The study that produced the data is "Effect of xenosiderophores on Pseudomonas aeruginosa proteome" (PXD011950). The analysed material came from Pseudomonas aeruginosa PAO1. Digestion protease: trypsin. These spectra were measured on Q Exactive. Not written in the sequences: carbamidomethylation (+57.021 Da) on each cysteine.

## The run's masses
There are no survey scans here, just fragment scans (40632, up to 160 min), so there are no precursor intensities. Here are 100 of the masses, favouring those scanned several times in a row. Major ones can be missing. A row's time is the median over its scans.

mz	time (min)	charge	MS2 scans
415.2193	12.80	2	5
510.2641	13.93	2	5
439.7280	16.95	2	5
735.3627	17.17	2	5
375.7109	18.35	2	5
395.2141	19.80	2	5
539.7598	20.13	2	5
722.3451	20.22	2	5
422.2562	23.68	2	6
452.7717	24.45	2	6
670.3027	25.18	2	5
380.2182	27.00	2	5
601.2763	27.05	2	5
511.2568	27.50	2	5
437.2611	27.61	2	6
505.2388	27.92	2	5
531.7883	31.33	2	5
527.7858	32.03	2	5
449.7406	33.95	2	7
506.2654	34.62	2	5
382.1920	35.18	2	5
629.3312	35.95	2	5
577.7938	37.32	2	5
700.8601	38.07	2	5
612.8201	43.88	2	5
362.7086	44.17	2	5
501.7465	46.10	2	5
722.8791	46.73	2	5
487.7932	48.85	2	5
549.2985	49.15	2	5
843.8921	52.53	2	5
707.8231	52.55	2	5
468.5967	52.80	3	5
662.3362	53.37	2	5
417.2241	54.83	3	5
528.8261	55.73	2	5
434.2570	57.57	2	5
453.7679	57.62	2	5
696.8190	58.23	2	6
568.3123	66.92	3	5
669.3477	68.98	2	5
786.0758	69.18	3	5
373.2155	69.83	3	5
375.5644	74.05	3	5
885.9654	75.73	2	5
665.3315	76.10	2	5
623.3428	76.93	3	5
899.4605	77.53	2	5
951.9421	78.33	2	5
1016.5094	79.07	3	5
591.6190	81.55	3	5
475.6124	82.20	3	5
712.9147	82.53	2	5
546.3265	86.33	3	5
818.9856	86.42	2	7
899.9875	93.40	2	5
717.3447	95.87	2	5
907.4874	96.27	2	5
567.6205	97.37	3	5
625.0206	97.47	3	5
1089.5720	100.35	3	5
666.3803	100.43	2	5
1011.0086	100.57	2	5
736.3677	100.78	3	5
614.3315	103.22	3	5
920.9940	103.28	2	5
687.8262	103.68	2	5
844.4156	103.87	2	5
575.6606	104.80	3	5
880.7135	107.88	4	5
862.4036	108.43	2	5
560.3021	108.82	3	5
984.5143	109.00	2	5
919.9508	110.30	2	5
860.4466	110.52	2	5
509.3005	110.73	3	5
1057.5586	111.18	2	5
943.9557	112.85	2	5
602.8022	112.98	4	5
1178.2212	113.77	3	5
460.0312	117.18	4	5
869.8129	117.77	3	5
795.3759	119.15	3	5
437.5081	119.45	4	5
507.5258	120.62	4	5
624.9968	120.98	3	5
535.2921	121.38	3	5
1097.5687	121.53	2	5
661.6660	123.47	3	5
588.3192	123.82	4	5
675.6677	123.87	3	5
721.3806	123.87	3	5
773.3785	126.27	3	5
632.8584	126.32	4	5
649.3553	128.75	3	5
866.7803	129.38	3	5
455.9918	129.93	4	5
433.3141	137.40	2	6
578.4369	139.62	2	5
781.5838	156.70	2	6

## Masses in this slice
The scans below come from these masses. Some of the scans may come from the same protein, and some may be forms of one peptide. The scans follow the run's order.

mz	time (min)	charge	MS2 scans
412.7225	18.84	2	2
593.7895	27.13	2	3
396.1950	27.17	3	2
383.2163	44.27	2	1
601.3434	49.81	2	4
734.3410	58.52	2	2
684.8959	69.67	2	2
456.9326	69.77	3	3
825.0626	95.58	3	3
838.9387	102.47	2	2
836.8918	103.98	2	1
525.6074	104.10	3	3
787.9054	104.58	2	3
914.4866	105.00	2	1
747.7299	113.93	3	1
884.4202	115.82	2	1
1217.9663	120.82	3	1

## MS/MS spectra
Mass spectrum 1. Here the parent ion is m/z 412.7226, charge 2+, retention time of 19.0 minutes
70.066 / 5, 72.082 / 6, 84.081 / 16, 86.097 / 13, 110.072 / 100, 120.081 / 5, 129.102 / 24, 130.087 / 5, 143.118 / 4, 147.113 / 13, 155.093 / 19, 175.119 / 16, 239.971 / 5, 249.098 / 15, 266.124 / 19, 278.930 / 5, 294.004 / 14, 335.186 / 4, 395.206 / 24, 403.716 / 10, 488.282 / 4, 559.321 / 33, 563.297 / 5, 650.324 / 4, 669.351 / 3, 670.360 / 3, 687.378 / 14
Ranking:
* HQAALER | 0.95
Assignments:
| m/z | ion |
|---|---|
| 110.072 | immonium H |
| 559.321 | y5+ |
| 266.124 | b2+ |
| 175.119 | y1+ |
| 249.098 | b2-NH3+ |
| 687.378 | y6+ |
| 86.097 | immonium L/I |
| 403.716 | parent-H2O++ |
| 650.324 | b6+ |
| 335.186 | y6-H2O++ |
| 488.282 | y4+ |

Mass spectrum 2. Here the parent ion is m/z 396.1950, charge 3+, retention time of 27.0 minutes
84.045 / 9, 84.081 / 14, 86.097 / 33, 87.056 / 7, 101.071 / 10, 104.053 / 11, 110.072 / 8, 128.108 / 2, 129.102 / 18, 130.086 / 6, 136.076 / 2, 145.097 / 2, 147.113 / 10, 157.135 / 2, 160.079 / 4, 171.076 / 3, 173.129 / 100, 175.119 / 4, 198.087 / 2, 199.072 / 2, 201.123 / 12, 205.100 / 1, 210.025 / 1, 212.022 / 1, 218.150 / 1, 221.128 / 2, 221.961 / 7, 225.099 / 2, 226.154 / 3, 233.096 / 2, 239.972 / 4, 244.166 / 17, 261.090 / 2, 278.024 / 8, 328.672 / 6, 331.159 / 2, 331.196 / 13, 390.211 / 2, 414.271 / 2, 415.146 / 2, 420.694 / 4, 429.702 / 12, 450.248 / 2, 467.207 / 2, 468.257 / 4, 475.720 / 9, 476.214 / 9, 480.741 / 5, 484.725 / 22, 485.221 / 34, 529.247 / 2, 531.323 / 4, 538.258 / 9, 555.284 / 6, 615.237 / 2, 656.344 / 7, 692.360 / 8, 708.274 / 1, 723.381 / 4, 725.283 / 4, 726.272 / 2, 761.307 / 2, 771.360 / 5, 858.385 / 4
Ranking:
* SLQSDTSHSPK | 0.99
Assignments:
| m/z | ion |
|---|---|
| 173.129 | a2+ |
| 485.221 | y9-NH3++ |
| 86.097 | immonium L/I |
| 484.725 | y9-H2O++ |
| 129.102 | y1-H2O+ |
| 244.166 | y2+ |
| 84.081 | immonium K-NH3 |
| 331.196 | y3+ |
| 201.123 | b2+ |
| 429.702 | y8++ |
| 101.071 | immonium Q |
| 147.113 | y1+ |
| 84.045 | immonium Q-NH3 |
| 538.258 | y5-NH3+ |
| 110.072 | immonium H |
| 656.344 | y6+ |
| 555.284 | y5+ |
| 130.086 | y1-NH3+ |
| 328.672 | y6++ |
| 771.360 | y7+ |
| 858.385 | y8+ |
| 468.257 | y4+ |
| 420.694 | y8-H2O++ |
| 226.154 | y2-H2O+ |
| 225.099 | SH internal |
| 450.248 | y4-H2O+ |

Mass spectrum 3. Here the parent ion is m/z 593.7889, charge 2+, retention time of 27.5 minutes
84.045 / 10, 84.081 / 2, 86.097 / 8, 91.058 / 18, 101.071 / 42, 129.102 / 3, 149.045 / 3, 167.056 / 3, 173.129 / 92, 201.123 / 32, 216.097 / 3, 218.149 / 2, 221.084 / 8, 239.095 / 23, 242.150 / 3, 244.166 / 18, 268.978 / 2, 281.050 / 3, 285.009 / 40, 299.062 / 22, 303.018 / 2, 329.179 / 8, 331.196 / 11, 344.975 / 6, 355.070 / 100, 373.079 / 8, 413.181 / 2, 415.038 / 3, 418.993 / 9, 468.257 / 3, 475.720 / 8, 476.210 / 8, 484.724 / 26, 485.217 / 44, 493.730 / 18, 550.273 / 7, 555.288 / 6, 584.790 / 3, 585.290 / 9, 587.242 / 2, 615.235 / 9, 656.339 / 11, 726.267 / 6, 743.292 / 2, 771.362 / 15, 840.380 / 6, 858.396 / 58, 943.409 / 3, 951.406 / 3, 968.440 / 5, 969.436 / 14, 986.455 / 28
Same neutral mass as scan 2, in a different charge state. Recurring here: scan 2's b2+, y2+, y3+, y4+, y5+, y6+, y7+ and y8+.
Ranking:
* SLQSDTSHSPK | 0.99
Assignments:
| m/z | ion |
|---|---|
| 173.129 | a2+ |
| 858.396 | y8+ |
| 485.217 | y9-NH3++ |
| 101.071 | immonium Q |
| 201.123 | b2+ |
| 986.455 | y9+ |
| 484.724 | y9-H2O++ |
| 493.730 | y9++ |
| 244.166 | y2+ |
| 771.362 | y7+ |
| 969.436 | y9-NH3+ |
| 656.339 | y6+ |
| 331.196 | y3+ |
| 84.045 | immonium Q-NH3 |
| 86.097 | immonium L/I |
| 329.179 | b3+ |
| 550.273 | y10++ |
| 840.380 | y8-H2O+ |
| 555.288 | y5+ |
| 968.440 | y9-H2O+ |
| 584.790 | parent-H2O++ |
| 242.150 | LQ internal |
| 943.409 | b9+ |
| 216.097 | QS internal |
| 129.102 | y1-H2O+ |
| 468.257 | y4+ |
| 413.181 | TSHS internal |
| 84.081 | immonium K-NH3 |

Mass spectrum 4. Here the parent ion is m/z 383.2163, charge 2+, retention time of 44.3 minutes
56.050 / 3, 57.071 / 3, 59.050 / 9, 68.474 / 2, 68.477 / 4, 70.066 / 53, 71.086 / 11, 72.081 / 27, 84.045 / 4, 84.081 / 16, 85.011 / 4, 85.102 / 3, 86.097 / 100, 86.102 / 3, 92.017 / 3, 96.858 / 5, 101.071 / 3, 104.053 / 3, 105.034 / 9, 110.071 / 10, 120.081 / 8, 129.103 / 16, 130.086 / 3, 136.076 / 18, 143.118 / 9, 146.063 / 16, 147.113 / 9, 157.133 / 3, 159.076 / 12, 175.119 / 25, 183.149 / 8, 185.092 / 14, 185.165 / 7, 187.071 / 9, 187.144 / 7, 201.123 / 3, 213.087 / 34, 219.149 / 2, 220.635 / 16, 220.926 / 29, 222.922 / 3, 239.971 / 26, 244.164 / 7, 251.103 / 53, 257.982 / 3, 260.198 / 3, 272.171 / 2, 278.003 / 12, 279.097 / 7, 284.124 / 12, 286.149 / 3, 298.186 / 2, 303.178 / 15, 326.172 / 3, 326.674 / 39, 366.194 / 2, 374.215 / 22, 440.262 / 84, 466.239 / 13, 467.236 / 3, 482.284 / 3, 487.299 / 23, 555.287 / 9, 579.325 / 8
Ranking:
* LPDPAPR | 0.98
Assignments:
| m/z | ion |
|---|---|
| 86.097 | immonium L/I |
| 440.262 | y4+ |
| 70.066 | immonium P |
| 326.674 | y6++ |
| 213.087 | PD internal |
| 175.119 | y1+ |
| 374.215 | parent-H2O++ |
| 220.635 | y4++ |
| 185.092 | PD-CO internal |
| 284.124 | DPA internal |
| 555.287 | y5+ |
| 183.149 | a2+ |
| 326.172 | b3+ |
| 272.171 | y2+ |

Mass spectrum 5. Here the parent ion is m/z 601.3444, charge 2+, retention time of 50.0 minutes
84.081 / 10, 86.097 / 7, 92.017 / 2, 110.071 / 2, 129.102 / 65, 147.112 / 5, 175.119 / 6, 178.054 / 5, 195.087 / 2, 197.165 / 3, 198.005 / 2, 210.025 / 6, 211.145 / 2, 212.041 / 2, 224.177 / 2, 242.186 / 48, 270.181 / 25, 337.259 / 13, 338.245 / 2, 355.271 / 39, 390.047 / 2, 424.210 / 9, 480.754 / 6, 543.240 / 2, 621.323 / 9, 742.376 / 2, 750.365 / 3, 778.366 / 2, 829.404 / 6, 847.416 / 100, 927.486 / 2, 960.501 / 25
Ranking:
* LKIPESTQTGK | 0.99
Assignments:
| m/z | ion |
|---|---|
| 847.416 | y8+ |
| 129.102 | y1-H2O+ |
| 242.186 | b2+ |
| 355.271 | b3+ |
| 960.501 | y9+ |
| 337.259 | b3-H2O+ |
| 84.081 | immonium K-NH3 |
| 424.210 | y8++ |
| 621.323 | y6+ |
| 86.097 | immonium L/I |
| 829.404 | y8-H2O+ |
| 480.754 | y9++ |
| 147.112 | y1+ |
| 750.365 | y7+ |
| 543.240 | PESTQ internal |
| 338.245 | b3-NH3+ |
| 224.177 | b2-H2O+ |
| 211.145 | IP internal |

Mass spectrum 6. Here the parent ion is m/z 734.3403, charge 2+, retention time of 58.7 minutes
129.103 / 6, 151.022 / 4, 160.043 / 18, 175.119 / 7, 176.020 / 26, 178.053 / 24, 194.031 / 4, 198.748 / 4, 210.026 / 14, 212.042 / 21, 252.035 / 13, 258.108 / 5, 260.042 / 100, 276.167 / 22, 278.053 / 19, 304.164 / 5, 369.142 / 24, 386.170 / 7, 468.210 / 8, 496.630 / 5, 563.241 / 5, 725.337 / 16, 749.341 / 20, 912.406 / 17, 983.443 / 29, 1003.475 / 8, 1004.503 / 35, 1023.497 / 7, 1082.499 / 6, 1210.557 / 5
Ranking:
* QEQVAYSVGDDTR | 0.99
Assignments:
| m/z | ion |
|---|---|
| 983.443 | y9+ |
| 369.142 | b3-NH3+ |
| 276.167 | y2+ |
| 749.341 | y7+ |
| 912.406 | y8+ |
| 725.337 | parent-H2O++ |
| 468.210 | b4-NH3+ |
| 175.119 | y1+ |
| 386.170 | b3+ |
| 258.108 | b2+ |
| 563.241 | y5+ |

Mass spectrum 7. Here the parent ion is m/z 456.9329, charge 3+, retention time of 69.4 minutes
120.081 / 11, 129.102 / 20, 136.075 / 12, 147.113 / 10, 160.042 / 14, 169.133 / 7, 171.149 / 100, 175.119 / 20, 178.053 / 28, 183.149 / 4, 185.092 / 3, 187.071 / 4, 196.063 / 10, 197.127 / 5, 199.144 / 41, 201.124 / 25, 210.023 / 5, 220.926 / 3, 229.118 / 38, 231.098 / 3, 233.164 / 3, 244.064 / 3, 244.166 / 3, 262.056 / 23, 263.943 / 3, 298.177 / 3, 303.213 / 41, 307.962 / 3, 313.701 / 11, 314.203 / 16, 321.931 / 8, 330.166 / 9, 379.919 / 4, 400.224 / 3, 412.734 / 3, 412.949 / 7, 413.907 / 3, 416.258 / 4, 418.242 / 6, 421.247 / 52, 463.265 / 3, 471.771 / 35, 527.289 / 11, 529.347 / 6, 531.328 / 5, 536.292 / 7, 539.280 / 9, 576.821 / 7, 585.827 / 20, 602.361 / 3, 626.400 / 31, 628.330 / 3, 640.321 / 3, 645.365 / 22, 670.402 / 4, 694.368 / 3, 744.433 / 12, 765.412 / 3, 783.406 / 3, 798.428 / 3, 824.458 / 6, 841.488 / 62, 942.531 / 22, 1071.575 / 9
Ranking:
* VVVETPVNLDKR | 0.99
Assignments:
| m/z | ion |
|---|---|
| 171.149 | a2+ |
| 841.488 | y7+ |
| 421.247 | y7++ |
| 199.144 | b2+ |
| 303.213 | y2+ |
| 229.118 | VE internal |
| 471.771 | y8++ |
| 201.124 | VE-CO internal |
| 942.531 | y8+ |
| 645.365 | y5+ |
| 585.827 | y10++ |
| 175.119 | y1+ |
| 744.433 | y6+ |
| 527.289 | y9-H2O++ |
| 1071.575 | y9+ |
| 330.166 | VET internal |
| 539.280 | PVNLD internal |
| 169.133 | PV-CO internal |
| 576.821 | y10-H2O++ |
| 536.292 | y9++ |
| 824.458 | y7-NH3+ |
| 418.242 | y3+ |
| 531.328 | y4+ |
| 197.127 | PV internal |
| 231.098 | ET internal |
| 298.177 | TPV internal |
| 412.734 | y7-NH3++ |

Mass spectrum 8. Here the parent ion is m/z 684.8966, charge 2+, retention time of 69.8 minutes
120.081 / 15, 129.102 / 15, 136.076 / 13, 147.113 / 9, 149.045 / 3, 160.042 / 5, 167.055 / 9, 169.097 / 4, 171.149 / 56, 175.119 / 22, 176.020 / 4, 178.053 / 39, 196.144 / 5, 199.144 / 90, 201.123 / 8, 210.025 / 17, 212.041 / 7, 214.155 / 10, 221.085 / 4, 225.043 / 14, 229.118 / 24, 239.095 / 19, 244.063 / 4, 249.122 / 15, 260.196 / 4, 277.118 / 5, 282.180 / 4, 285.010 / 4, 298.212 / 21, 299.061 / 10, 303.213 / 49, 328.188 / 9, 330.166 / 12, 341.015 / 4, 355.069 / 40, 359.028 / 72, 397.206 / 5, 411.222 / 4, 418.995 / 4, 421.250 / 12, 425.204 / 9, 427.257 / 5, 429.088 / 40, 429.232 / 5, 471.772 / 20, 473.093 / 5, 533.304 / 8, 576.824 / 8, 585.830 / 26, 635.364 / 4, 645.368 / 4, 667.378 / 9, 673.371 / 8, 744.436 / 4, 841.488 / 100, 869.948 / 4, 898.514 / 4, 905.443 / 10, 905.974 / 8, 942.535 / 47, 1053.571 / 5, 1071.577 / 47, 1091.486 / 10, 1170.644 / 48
The same neutral mass as scan 7, at another charge and at about the same time. Shared peaks include that scan's y5+, y6+, y7+, y7++, y8+, y8++, y9+ and y10++.
Ranking:
* VVVETPVNLDKR | 0.99
Assignments:
| m/z | ion |
|---|---|
| 841.488 | y7+ |
| 199.144 | b2+ |
| 171.149 | a2+ |
| 303.213 | y2+ |
| 1170.644 | y10+ |
| 942.535 | y8+ |
| 1071.577 | y9+ |
| 585.830 | y10++ |
| 229.118 | VE internal |
| 175.119 | y1+ |
| 298.212 | b3+ |
| 471.772 | y8++ |
| 330.166 | VET internal |
| 421.250 | y7++ |
| 328.188 | VVE internal |
| 667.378 | PVNLDK internal |
| 201.123 | VE-CO internal |
| 576.824 | y10-H2O++ |
| 427.257 | b4+ |
| 1053.571 | y9-H2O+ |
| 429.232 | VVET internal |
| 645.368 | y5+ |
| 635.364 | y11++ |
| 744.436 | y6+ |

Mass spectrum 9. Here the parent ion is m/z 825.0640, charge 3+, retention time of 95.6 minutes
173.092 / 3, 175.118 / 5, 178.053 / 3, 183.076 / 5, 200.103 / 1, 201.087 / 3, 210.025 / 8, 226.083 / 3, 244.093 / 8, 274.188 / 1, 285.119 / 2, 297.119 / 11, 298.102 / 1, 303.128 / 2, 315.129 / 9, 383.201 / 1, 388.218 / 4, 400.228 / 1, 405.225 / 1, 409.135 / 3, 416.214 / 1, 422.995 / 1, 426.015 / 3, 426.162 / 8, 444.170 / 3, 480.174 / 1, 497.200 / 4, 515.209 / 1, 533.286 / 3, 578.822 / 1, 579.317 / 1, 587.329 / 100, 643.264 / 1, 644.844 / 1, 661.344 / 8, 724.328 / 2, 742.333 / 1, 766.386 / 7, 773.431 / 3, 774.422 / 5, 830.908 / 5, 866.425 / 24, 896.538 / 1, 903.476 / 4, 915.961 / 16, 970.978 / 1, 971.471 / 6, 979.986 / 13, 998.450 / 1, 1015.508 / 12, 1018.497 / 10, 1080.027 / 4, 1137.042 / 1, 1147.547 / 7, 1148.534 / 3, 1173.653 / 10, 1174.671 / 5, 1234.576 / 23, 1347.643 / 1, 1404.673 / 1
Ranking:
* EANEAQVAEGADDPRFPLYPQR | 0.99
Assignments:
| m/z | ion |
|---|---|
| 587.329 | y9++ |
| 866.425 | y15++ |
| 915.961 | y16++ |
| 979.986 | y17++ |
| 1015.508 | y18++ |
| 297.119 | b3-H2O+ |
| 1173.653 | y9+ |
| 315.129 | b3+ |
| 244.093 | NE internal |
| 426.162 | b4-H2O+ |
| 766.386 | y13++ |
| 971.471 | y17-NH3++ |
| 183.076 | b2-H2O+ |
| 830.908 | y14++ |
| 175.118 | y1+ |
| 903.476 | y7-NH3+ |
| 497.200 | b5-H2O+ |
| 1080.027 | y19++ |
| 444.170 | b4+ |
| 226.083 | NE-H2O internal |
| 173.092 | a2+ |
| 773.431 | y6+ |
| 201.087 | b2+ |
| 724.328 | b7-H2O+ |
| 515.209 | b5+ |
| 644.844 | y10++ |
| 1137.042 | y20++ |
| 643.264 | b6+ |
| 298.102 | b3-NH3+ |
| 400.228 | y3+ |
| 742.333 | b7+ |
| 578.822 | y9-NH3++ |
| 383.201 | y3-NH3+ |
| 200.103 | AQ internal |
| 970.978 | y17-H2O++ |

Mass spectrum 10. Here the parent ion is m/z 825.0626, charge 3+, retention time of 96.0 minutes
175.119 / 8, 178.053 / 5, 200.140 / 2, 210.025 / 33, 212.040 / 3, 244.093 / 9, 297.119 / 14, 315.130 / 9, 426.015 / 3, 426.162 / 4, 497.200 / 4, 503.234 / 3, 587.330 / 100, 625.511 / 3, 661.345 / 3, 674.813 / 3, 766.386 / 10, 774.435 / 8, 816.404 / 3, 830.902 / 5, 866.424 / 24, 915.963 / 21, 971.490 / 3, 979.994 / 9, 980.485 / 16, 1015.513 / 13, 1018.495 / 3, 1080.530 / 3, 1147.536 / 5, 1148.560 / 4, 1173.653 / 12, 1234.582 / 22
Same precursor as scan 9 and at about the same time. The peaks in common include scan 9's y9+, y9++, y13++, y14++, y15++, y16++, y17++ and y18++.
Ranking:
* EANEAQVAEGADDPRFPLYPQR | 0.90
Assignments:
| m/z | ion |
|---|---|
| 587.330 | y9++ |
| 866.424 | y15++ |
| 915.963 | y16++ |
| 297.119 | b3-H2O+ |
| 1015.513 | y18++ |
| 1173.653 | y9+ |
| 766.386 | y13++ |
| 315.130 | b3+ |
| 244.093 | NE internal |
| 979.994 | y17++ |
| 175.119 | y1+ |
| 774.435 | PRFPLY internal |
| 830.902 | y14++ |
| 426.162 | b4-H2O+ |
| 497.200 | b5-H2O+ |
| 971.490 | y17-NH3++ |

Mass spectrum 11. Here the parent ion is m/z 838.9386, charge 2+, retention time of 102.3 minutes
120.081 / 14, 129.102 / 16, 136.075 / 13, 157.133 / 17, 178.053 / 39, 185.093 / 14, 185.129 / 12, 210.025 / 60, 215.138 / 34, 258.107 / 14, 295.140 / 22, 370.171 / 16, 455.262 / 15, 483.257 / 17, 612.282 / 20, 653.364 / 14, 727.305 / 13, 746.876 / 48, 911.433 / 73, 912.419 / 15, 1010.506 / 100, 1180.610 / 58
Ranking:
* ALPSQGIVALDNGMYK | 0.90
Assignments:
| m/z | ion |
|---|---|
| 1010.506 | y9+ |
| 911.433 | y8+ |
| 1180.610 | y11+ |
| 746.876 | y14++ |
| 612.282 | y5+ |
| 157.133 | a2+ |
| 483.257 | PSQGI internal |
| 129.102 | y1-H2O+ |
| 370.171 | PSQG internal |
| 185.093 | PS internal |
| 727.305 | y6+ |
| 136.075 | immonium Y |
| 185.129 | b2+ |

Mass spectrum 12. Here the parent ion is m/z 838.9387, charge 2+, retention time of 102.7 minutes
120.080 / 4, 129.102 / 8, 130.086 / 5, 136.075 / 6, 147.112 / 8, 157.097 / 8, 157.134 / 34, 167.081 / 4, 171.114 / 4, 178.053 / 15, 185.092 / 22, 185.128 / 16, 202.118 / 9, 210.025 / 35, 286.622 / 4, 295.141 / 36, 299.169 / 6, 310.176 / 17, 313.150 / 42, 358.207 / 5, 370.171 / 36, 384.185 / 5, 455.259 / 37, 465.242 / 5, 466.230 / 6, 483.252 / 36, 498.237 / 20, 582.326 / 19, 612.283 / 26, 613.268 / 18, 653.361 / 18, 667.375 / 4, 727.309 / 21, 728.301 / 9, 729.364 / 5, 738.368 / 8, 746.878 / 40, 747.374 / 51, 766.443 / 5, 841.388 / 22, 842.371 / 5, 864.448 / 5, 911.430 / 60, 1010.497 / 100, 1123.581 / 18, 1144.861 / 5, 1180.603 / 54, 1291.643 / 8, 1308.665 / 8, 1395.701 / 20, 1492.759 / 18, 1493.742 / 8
The same precursor as scan 11 and at about the same time. Shared peaks include scan 11's b2+, y5+, y6+, y8+, y9+, y11+ and y14++.
Ranking:
* ALPSQGIVALDNGMYK | 0.99
Assignments:
| m/z | ion |
|---|---|
| 1010.497 | y9+ |
| 911.430 | y8+ |
| 1180.603 | y11+ |
| 747.374 | y14++ M+1 |
| 313.150 | PSQ internal |
| 746.878 | y14++ |
| 370.171 | PSQG internal |
| 295.141 | PSQ-H2O internal |
| 157.134 | a2+ |
| 612.283 | y5+ |
| 185.092 | PS internal |
| 727.309 | y6+ |
| 498.237 | y4+ |
| 1395.701 | y13+ |
| 582.326 | PSQGIV internal |
| 1492.759 | y14+ |
| 1123.581 | y10+ |
| 310.176 | y2+ |
| 185.128 | b2+ |
| 1308.665 | y12+ |
| 157.097 | PS-CO internal |
| 738.368 | y14-NH3++ |
| 147.112 | y1+ |
| 129.102 | y1-H2O+ |
| 1291.643 | y12-NH3+ |
| 136.075 | immonium Y |
| 299.169 | QGI internal |
| 766.443 | b8+ |
| 130.086 | y1-NH3+ |
| 667.375 | b7+ |
| 167.081 | PS-H2O internal |
| 171.114 | GI internal |

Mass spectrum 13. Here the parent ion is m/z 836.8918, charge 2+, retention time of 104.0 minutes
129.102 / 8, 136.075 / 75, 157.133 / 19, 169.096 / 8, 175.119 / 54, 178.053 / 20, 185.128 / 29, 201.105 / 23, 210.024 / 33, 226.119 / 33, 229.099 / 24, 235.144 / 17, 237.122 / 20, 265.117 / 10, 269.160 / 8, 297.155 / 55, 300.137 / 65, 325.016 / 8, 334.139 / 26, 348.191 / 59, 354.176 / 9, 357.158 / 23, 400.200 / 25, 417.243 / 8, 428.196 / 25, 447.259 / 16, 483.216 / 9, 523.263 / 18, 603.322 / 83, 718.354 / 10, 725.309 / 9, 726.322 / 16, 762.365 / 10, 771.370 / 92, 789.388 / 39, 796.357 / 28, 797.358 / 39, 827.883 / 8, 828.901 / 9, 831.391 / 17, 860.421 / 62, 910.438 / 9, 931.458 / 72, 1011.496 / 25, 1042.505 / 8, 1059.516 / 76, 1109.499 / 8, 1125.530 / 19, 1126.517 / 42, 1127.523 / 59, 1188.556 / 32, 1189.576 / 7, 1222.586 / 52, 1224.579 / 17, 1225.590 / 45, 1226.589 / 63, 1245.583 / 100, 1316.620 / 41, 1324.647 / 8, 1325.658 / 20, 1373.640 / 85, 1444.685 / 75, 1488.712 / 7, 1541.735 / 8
Ranking:
* MPAGAGEQAAADWLER | 0.99
Assignments:
| m/z | ion |
|---|---|
| 1245.583 | y11+ |
| 771.370 | y15++ |
| 1373.640 | y13+ |
| 603.322 | y4+ |
| 1059.516 | y9+ |
| 1444.685 | y14+ |
| 931.458 | y8+ |
| 300.137 | b3+ |
| 860.421 | y7+ |
| 297.155 | PAGA internal |
| 175.119 | y1+ |
| 1316.620 | y12+ |
| 789.388 | y6+ |
| 226.119 | PAG internal |
| 1188.556 | y10+ |
| 400.200 | a5+ |
| 428.196 | b5+ |
| 229.099 | b2+ |
| 357.158 | b4+ |
| 201.105 | a2+ |
| 718.354 | y5+ |
| 762.365 | y15-H2O++ |
| 354.176 | PAGAG internal |
| 483.216 | PAGAGE internal |
| 1042.505 | y9-NH3+ |
| 417.243 | y3+ |
| 1541.735 | y15+ |
| 827.883 | parent-H2O++ |
| 169.096 | PA internal |
Probably co-isolated: ALYVVDTLASDQGYR, charge 2, m/z 835.92; its peaks: b2+ 185.128, b3+ 348.191, b4+ 447.259, y4+ 523.263, y7+ 796.357, y11+ 1224.579

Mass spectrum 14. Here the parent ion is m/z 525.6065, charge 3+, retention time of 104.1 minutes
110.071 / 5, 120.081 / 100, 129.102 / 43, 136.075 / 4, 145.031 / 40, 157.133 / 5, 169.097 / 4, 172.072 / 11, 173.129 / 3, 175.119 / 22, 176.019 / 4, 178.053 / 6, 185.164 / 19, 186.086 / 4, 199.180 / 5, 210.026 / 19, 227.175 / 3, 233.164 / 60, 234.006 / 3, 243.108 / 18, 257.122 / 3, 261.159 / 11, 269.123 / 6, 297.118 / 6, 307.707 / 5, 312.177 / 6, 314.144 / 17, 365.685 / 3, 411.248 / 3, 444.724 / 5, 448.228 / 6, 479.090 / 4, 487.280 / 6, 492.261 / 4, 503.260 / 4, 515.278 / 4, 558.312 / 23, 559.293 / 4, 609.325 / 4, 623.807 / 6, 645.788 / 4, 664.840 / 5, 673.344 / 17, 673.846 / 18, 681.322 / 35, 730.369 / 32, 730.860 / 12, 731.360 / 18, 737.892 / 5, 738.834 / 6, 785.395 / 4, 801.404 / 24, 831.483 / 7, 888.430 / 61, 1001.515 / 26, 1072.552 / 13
Ranking:
* FLGNAALSAGDFVHR | 0.99
Assignments:
| m/z | ion |
|---|---|
| 120.081 | immonium F |
| 888.430 | y8+ |
| 233.164 | a2+ |
| 730.369 | y6+ |
| 1001.515 | y9+ |
| 801.404 | y7+ |
| 558.312 | y4+ |
| 175.119 | y1+ |
| 243.108 | GNA internal |
| 673.344 | y5+ |
| 314.144 | GNAA internal |
| 1072.552 | y10+ |
| 172.072 | GN internal |
| 261.159 | b2+ |
| 312.177 | y2+ |
| 110.071 | immonium H |
| 444.724 | y8++ |
| 492.261 | y9-H2O++ |
| 503.260 | b5+ |
| 186.086 | NA internal |
| 365.685 | y6++ |
| 411.248 | y3+ |
| 257.122 | NAA internal |

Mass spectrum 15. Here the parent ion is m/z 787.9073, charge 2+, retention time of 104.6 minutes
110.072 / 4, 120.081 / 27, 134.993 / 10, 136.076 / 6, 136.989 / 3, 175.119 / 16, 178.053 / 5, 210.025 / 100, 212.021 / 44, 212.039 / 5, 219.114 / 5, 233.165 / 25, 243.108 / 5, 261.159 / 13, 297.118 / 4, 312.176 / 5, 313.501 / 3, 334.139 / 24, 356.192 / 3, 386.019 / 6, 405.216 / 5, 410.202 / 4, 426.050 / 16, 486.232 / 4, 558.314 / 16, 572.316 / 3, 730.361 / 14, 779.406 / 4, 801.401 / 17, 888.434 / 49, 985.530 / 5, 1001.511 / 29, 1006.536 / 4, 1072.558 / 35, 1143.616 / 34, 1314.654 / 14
Same neutral mass as scan 14, in a different charge state and at about the same time. Shared peaks include scan 14's y1+, y2+, y4+, y6+, y7+, y8+, y9+ and y10+.
Ranking:
* FLGNAALSAGDFVHR | 0.99
Assignments:
| m/z | ion |
|---|---|
| 888.434 | y8+ |
| 1072.558 | y10+ |
| 1001.511 | y9+ |
| 120.081 | immonium F |
| 233.165 | a2+ |
| 801.401 | y7+ |
| 175.119 | y1+ |
| 558.314 | y4+ |
| 1314.654 | y13+ |
| 730.361 | y6+ |
| 261.159 | b2+ |
| 312.176 | y2+ |
| 243.108 | GNA internal |
| 110.072 | immonium H |
| 486.232 | b5-NH3+ |
| 356.192 | LGNA internal |

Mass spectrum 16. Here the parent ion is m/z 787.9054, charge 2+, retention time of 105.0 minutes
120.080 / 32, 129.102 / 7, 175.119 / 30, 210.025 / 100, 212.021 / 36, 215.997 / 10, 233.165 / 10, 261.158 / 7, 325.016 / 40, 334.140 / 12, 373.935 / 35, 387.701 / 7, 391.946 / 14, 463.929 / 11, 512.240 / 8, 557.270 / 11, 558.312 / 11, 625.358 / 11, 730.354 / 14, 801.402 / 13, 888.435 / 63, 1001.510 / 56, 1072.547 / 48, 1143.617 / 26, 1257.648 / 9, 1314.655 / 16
The same neutral mass as scan 14, at another charge. Recurring here: that scan's b2+, y1+, y4+, y6+, y7+, y8+, y9+ and y10+.
Ranking:
* FLGNAALSAGDFVHR | 0.99
Assignments:
| m/z | ion |
|---|---|
| 888.435 | y8+ |
| 1001.510 | y9+ |
| 1072.547 | y10+ |
| 120.080 | immonium F |
| 175.119 | y1+ |
| 1314.655 | y13+ |
| 730.354 | y6+ |
| 801.402 | y7+ |
| 558.312 | y4+ |
| 557.270 | b6-NH3+ |
| 233.165 | a2+ |
| 1257.648 | y12+ |
| 261.158 | b2+ |

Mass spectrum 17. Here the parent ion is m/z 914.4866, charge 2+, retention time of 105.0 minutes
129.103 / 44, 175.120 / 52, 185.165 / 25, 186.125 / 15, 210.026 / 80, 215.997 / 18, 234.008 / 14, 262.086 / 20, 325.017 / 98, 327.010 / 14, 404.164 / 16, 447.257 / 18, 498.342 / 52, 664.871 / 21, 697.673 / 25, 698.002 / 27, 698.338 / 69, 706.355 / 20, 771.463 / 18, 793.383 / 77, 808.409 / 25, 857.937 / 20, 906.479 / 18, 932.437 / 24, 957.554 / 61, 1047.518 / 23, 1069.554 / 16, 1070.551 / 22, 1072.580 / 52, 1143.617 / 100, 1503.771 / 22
Ranking:
* LVGDDGKADSVCLPLLR | 0.99
Assignments:
| m/z | ion |
|---|---|
| 1143.617 | y10+ |
| 957.554 | y8+ |
| 175.120 | y1+ |
| 1072.580 | y9+ |
| 498.342 | y4+ |
| 185.165 | a2+ |
| 808.409 | y15++ |
| 664.871 | y12++ |
| 857.937 | y16++ |
| 771.463 | y6+ |

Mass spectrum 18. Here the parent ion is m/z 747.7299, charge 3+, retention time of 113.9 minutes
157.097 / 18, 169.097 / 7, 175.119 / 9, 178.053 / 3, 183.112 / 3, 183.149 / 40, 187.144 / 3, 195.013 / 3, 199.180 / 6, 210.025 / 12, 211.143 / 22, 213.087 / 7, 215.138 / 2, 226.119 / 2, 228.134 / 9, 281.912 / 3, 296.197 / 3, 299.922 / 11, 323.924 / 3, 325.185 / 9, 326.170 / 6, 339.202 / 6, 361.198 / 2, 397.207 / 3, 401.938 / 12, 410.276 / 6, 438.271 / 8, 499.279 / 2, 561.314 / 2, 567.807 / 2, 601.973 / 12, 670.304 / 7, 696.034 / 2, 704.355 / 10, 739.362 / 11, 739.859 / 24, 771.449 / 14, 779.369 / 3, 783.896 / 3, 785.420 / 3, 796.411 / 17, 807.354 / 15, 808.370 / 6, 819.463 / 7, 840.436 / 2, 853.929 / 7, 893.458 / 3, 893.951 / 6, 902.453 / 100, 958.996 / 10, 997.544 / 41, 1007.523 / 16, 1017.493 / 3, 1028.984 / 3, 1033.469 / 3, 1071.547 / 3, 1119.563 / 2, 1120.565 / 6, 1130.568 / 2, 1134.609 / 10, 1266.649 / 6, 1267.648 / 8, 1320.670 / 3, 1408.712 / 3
Ranking:
* VGAPLPDLASGEHPEPITVWR | 0.99
Assignments:
| m/z | ion |
|---|---|
| 902.453 | y16++ |
| 997.544 | y8+ |
| 183.149 | PL-CO internal |
| 211.143 | PL internal |
| 157.097 | b2+ |
| 796.411 | y14++ |
| 1007.523 | y18++ |
| 771.449 | y6+ |
| 1134.609 | y9+ |
| 958.996 | y17++ |
| 704.355 | y12++ |
| 228.134 | b3+ |
| 175.119 | y1+ |
| 325.185 | b4+ |
| 438.271 | b5+ |
| 213.087 | PD internal |
| 169.097 | AP internal |
| 853.929 | y15++ |
| 326.170 | LPD internal |
| 893.951 | y16-NH3++ |
| 410.276 | a5+ |
| 339.202 | GAPL internal |
| 1071.547 | y20++ |
| 187.144 | IT-CO internal |
| 1320.670 | y11+ |
| 893.458 | y16-H2O++ |
| 397.207 | PDLA internal |
| 226.119 | GAP internal |
| 567.807 | y9++ |
| 561.314 | y4+ |
| 215.138 | IT internal |
| 361.198 | y2+ |
| 499.279 | y8++ |

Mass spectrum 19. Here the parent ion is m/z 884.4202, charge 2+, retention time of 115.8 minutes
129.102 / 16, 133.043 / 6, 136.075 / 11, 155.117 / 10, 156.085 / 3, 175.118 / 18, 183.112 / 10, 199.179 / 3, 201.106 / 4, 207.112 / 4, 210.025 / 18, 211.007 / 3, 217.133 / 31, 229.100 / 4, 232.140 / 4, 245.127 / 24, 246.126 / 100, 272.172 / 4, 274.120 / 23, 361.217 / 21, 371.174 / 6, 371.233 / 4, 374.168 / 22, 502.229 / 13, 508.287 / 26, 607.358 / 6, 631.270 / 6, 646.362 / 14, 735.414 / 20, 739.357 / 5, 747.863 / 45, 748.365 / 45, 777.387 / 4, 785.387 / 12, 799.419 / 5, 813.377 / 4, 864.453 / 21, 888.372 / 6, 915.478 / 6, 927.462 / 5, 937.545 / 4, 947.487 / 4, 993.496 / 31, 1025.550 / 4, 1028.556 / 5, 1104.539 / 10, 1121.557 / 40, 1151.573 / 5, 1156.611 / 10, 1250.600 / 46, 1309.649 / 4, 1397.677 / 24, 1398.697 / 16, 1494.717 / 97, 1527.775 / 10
Ranking:
* CLPFEQEEQVFSVR | 0.99
Assignments:
| m/z | ion |
|---|---|
| 246.126 | a2+ |
| 1494.717 | y12+ |
| 1250.600 | y10+ |
| 748.365 | y12++ M+1 |
| 747.863 | y12++ |
| 1121.557 | y9+ |
| 217.133 | PF-CO internal |
| 993.496 | y8+ |
| 508.287 | y4+ |
| 1397.677 | y11+ |
| 245.127 | PF internal |
| 274.120 | b2+ |
| 374.168 | PFE internal |
| 864.453 | y7+ |
| 361.217 | y3+ |
| 735.414 | y6+ |
| 175.118 | y1+ |
| 502.229 | PFEQ internal |
| 1104.539 | y9-NH3+ |
| 371.174 | b3+ |
| 607.358 | y5+ |
| 133.043 | a1+ |
| 631.270 | PFEQE internal |
| 739.357 | y12-NH3++ |

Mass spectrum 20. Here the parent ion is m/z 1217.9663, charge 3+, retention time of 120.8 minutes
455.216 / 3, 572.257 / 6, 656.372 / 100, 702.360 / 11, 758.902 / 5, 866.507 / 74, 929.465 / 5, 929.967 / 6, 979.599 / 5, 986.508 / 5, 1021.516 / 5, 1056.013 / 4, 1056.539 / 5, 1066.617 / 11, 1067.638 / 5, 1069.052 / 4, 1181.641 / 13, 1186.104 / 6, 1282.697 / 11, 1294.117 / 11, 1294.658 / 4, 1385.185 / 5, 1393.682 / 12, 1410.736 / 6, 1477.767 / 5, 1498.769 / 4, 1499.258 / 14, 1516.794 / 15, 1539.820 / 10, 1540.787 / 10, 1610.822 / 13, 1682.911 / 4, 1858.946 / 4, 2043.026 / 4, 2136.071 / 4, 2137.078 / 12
Ranking:
* LAEEEKPGAVHLELPEDIAAEQTDSLPIPPSLSR | 0.90
Assignments:
| m/z | ion |
|---|---|
| 656.372 | y6+ |
| 866.507 | y8+ |
| 1516.794 | b14+ |
| 1499.258 | b28++ M+1 |
| 1610.822 | y15+ |
| 1181.641 | y11+ |
| 1393.682 | b26++ |
| 1066.617 | y10+ |
| 1282.697 | y12+ |
| 702.360 | b13++ |
| 1540.787 | y29++ |
| 1539.820 | y14+ |
| 929.967 | b17++ M+1 |
| 572.257 | b5+ |
| 1410.736 | y13+ |
| 979.599 | y9+ |
| 1385.185 | b26-NH3++ |
| 758.902 | b14++ |
| 1021.516 | b19++ |
| 929.465 | b17++ |
| 1498.769 | b28++ |
| 2136.071 | y20+ |
| 455.216 | LPED internal |

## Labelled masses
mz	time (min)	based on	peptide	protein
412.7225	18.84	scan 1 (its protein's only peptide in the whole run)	HQAALER	cheZ (rests on one peptide)
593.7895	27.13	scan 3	SLQSDTSHSPK	dnaJ
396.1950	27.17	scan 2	SLQSDTSHSPK	dnaJ
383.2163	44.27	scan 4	LPDPAPR	Type VI secretion system baseplate subunit TssK (Q9I1B6)
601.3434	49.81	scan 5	LKIPESTQTGK	dnaJ
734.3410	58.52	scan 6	QEQVAYSVGDDTR	Type VI secretion system baseplate subunit TssK (Q9I1B6)
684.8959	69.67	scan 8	VVVETPVNLDKR	dnaJ
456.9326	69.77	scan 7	VVVETPVNLDKR	dnaJ
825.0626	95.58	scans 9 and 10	EANEAQVAEGADDPRFPLYPQR	Probable acetolactate synthase large subunit (Q9HWK1)
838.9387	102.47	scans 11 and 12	ALPSQGIVALDNGMYK	Probable acetolactate synthase large subunit (Q9HWK1)
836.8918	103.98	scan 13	MPAGAGEQAAADWLER	Type VI secretion system baseplate subunit TssK (Q9I1B6)
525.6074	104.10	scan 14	FLGNAALSAGDFVHR	Probable acetolactate synthase large subunit (Q9HWK1)
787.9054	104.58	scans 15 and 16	FLGNAALSAGDFVHR	Probable acetolactate synthase large subunit (Q9HWK1)
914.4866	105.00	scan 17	LVGDDGKADSVCLPLLR	Type VI secretion system baseplate subunit TssK (Q9I1B6)
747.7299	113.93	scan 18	VGAPLPDLASGEHPEPITVWR	Type VI secretion system baseplate subunit TssK (Q9I1B6)
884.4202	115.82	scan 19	CLPFEQEEQVFSVR	Type VI secretion system baseplate subunit TssK (Q9I1B6)
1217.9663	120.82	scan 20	LAEEEKPGAVHLELPEDIAAEQTDSLPIPPSLSR	Probable acetolactate synthase large subunit (Q9HWK1)

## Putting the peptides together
- Scans 2, 3, 5, 7 and 8: 3 peptides of Chaperone protein DnaJ (dnaJ, Q9HV44). These scans cover residues 296-306, 330-341 and 352-362 of its 377 residues.
- Scans 4, 6, 13, 17, 18 and 19: 6 peptides of Type VI secretion system baseplate subunit TssK (PA2363, Q9I1B6). These scans cover residues 128-148, 153-169, 315-335, 344-359 and 387-399 of its 443 residues.
- Scans 9, 10, 11, 12, 14, 15, 16 and 20: 4 peptides of Probable acetolactate synthase large subunit (PA4180, Q9HWK1). These scans cover residues 145-178, 245-259, 340-361 and 369-384 of its 547 residues.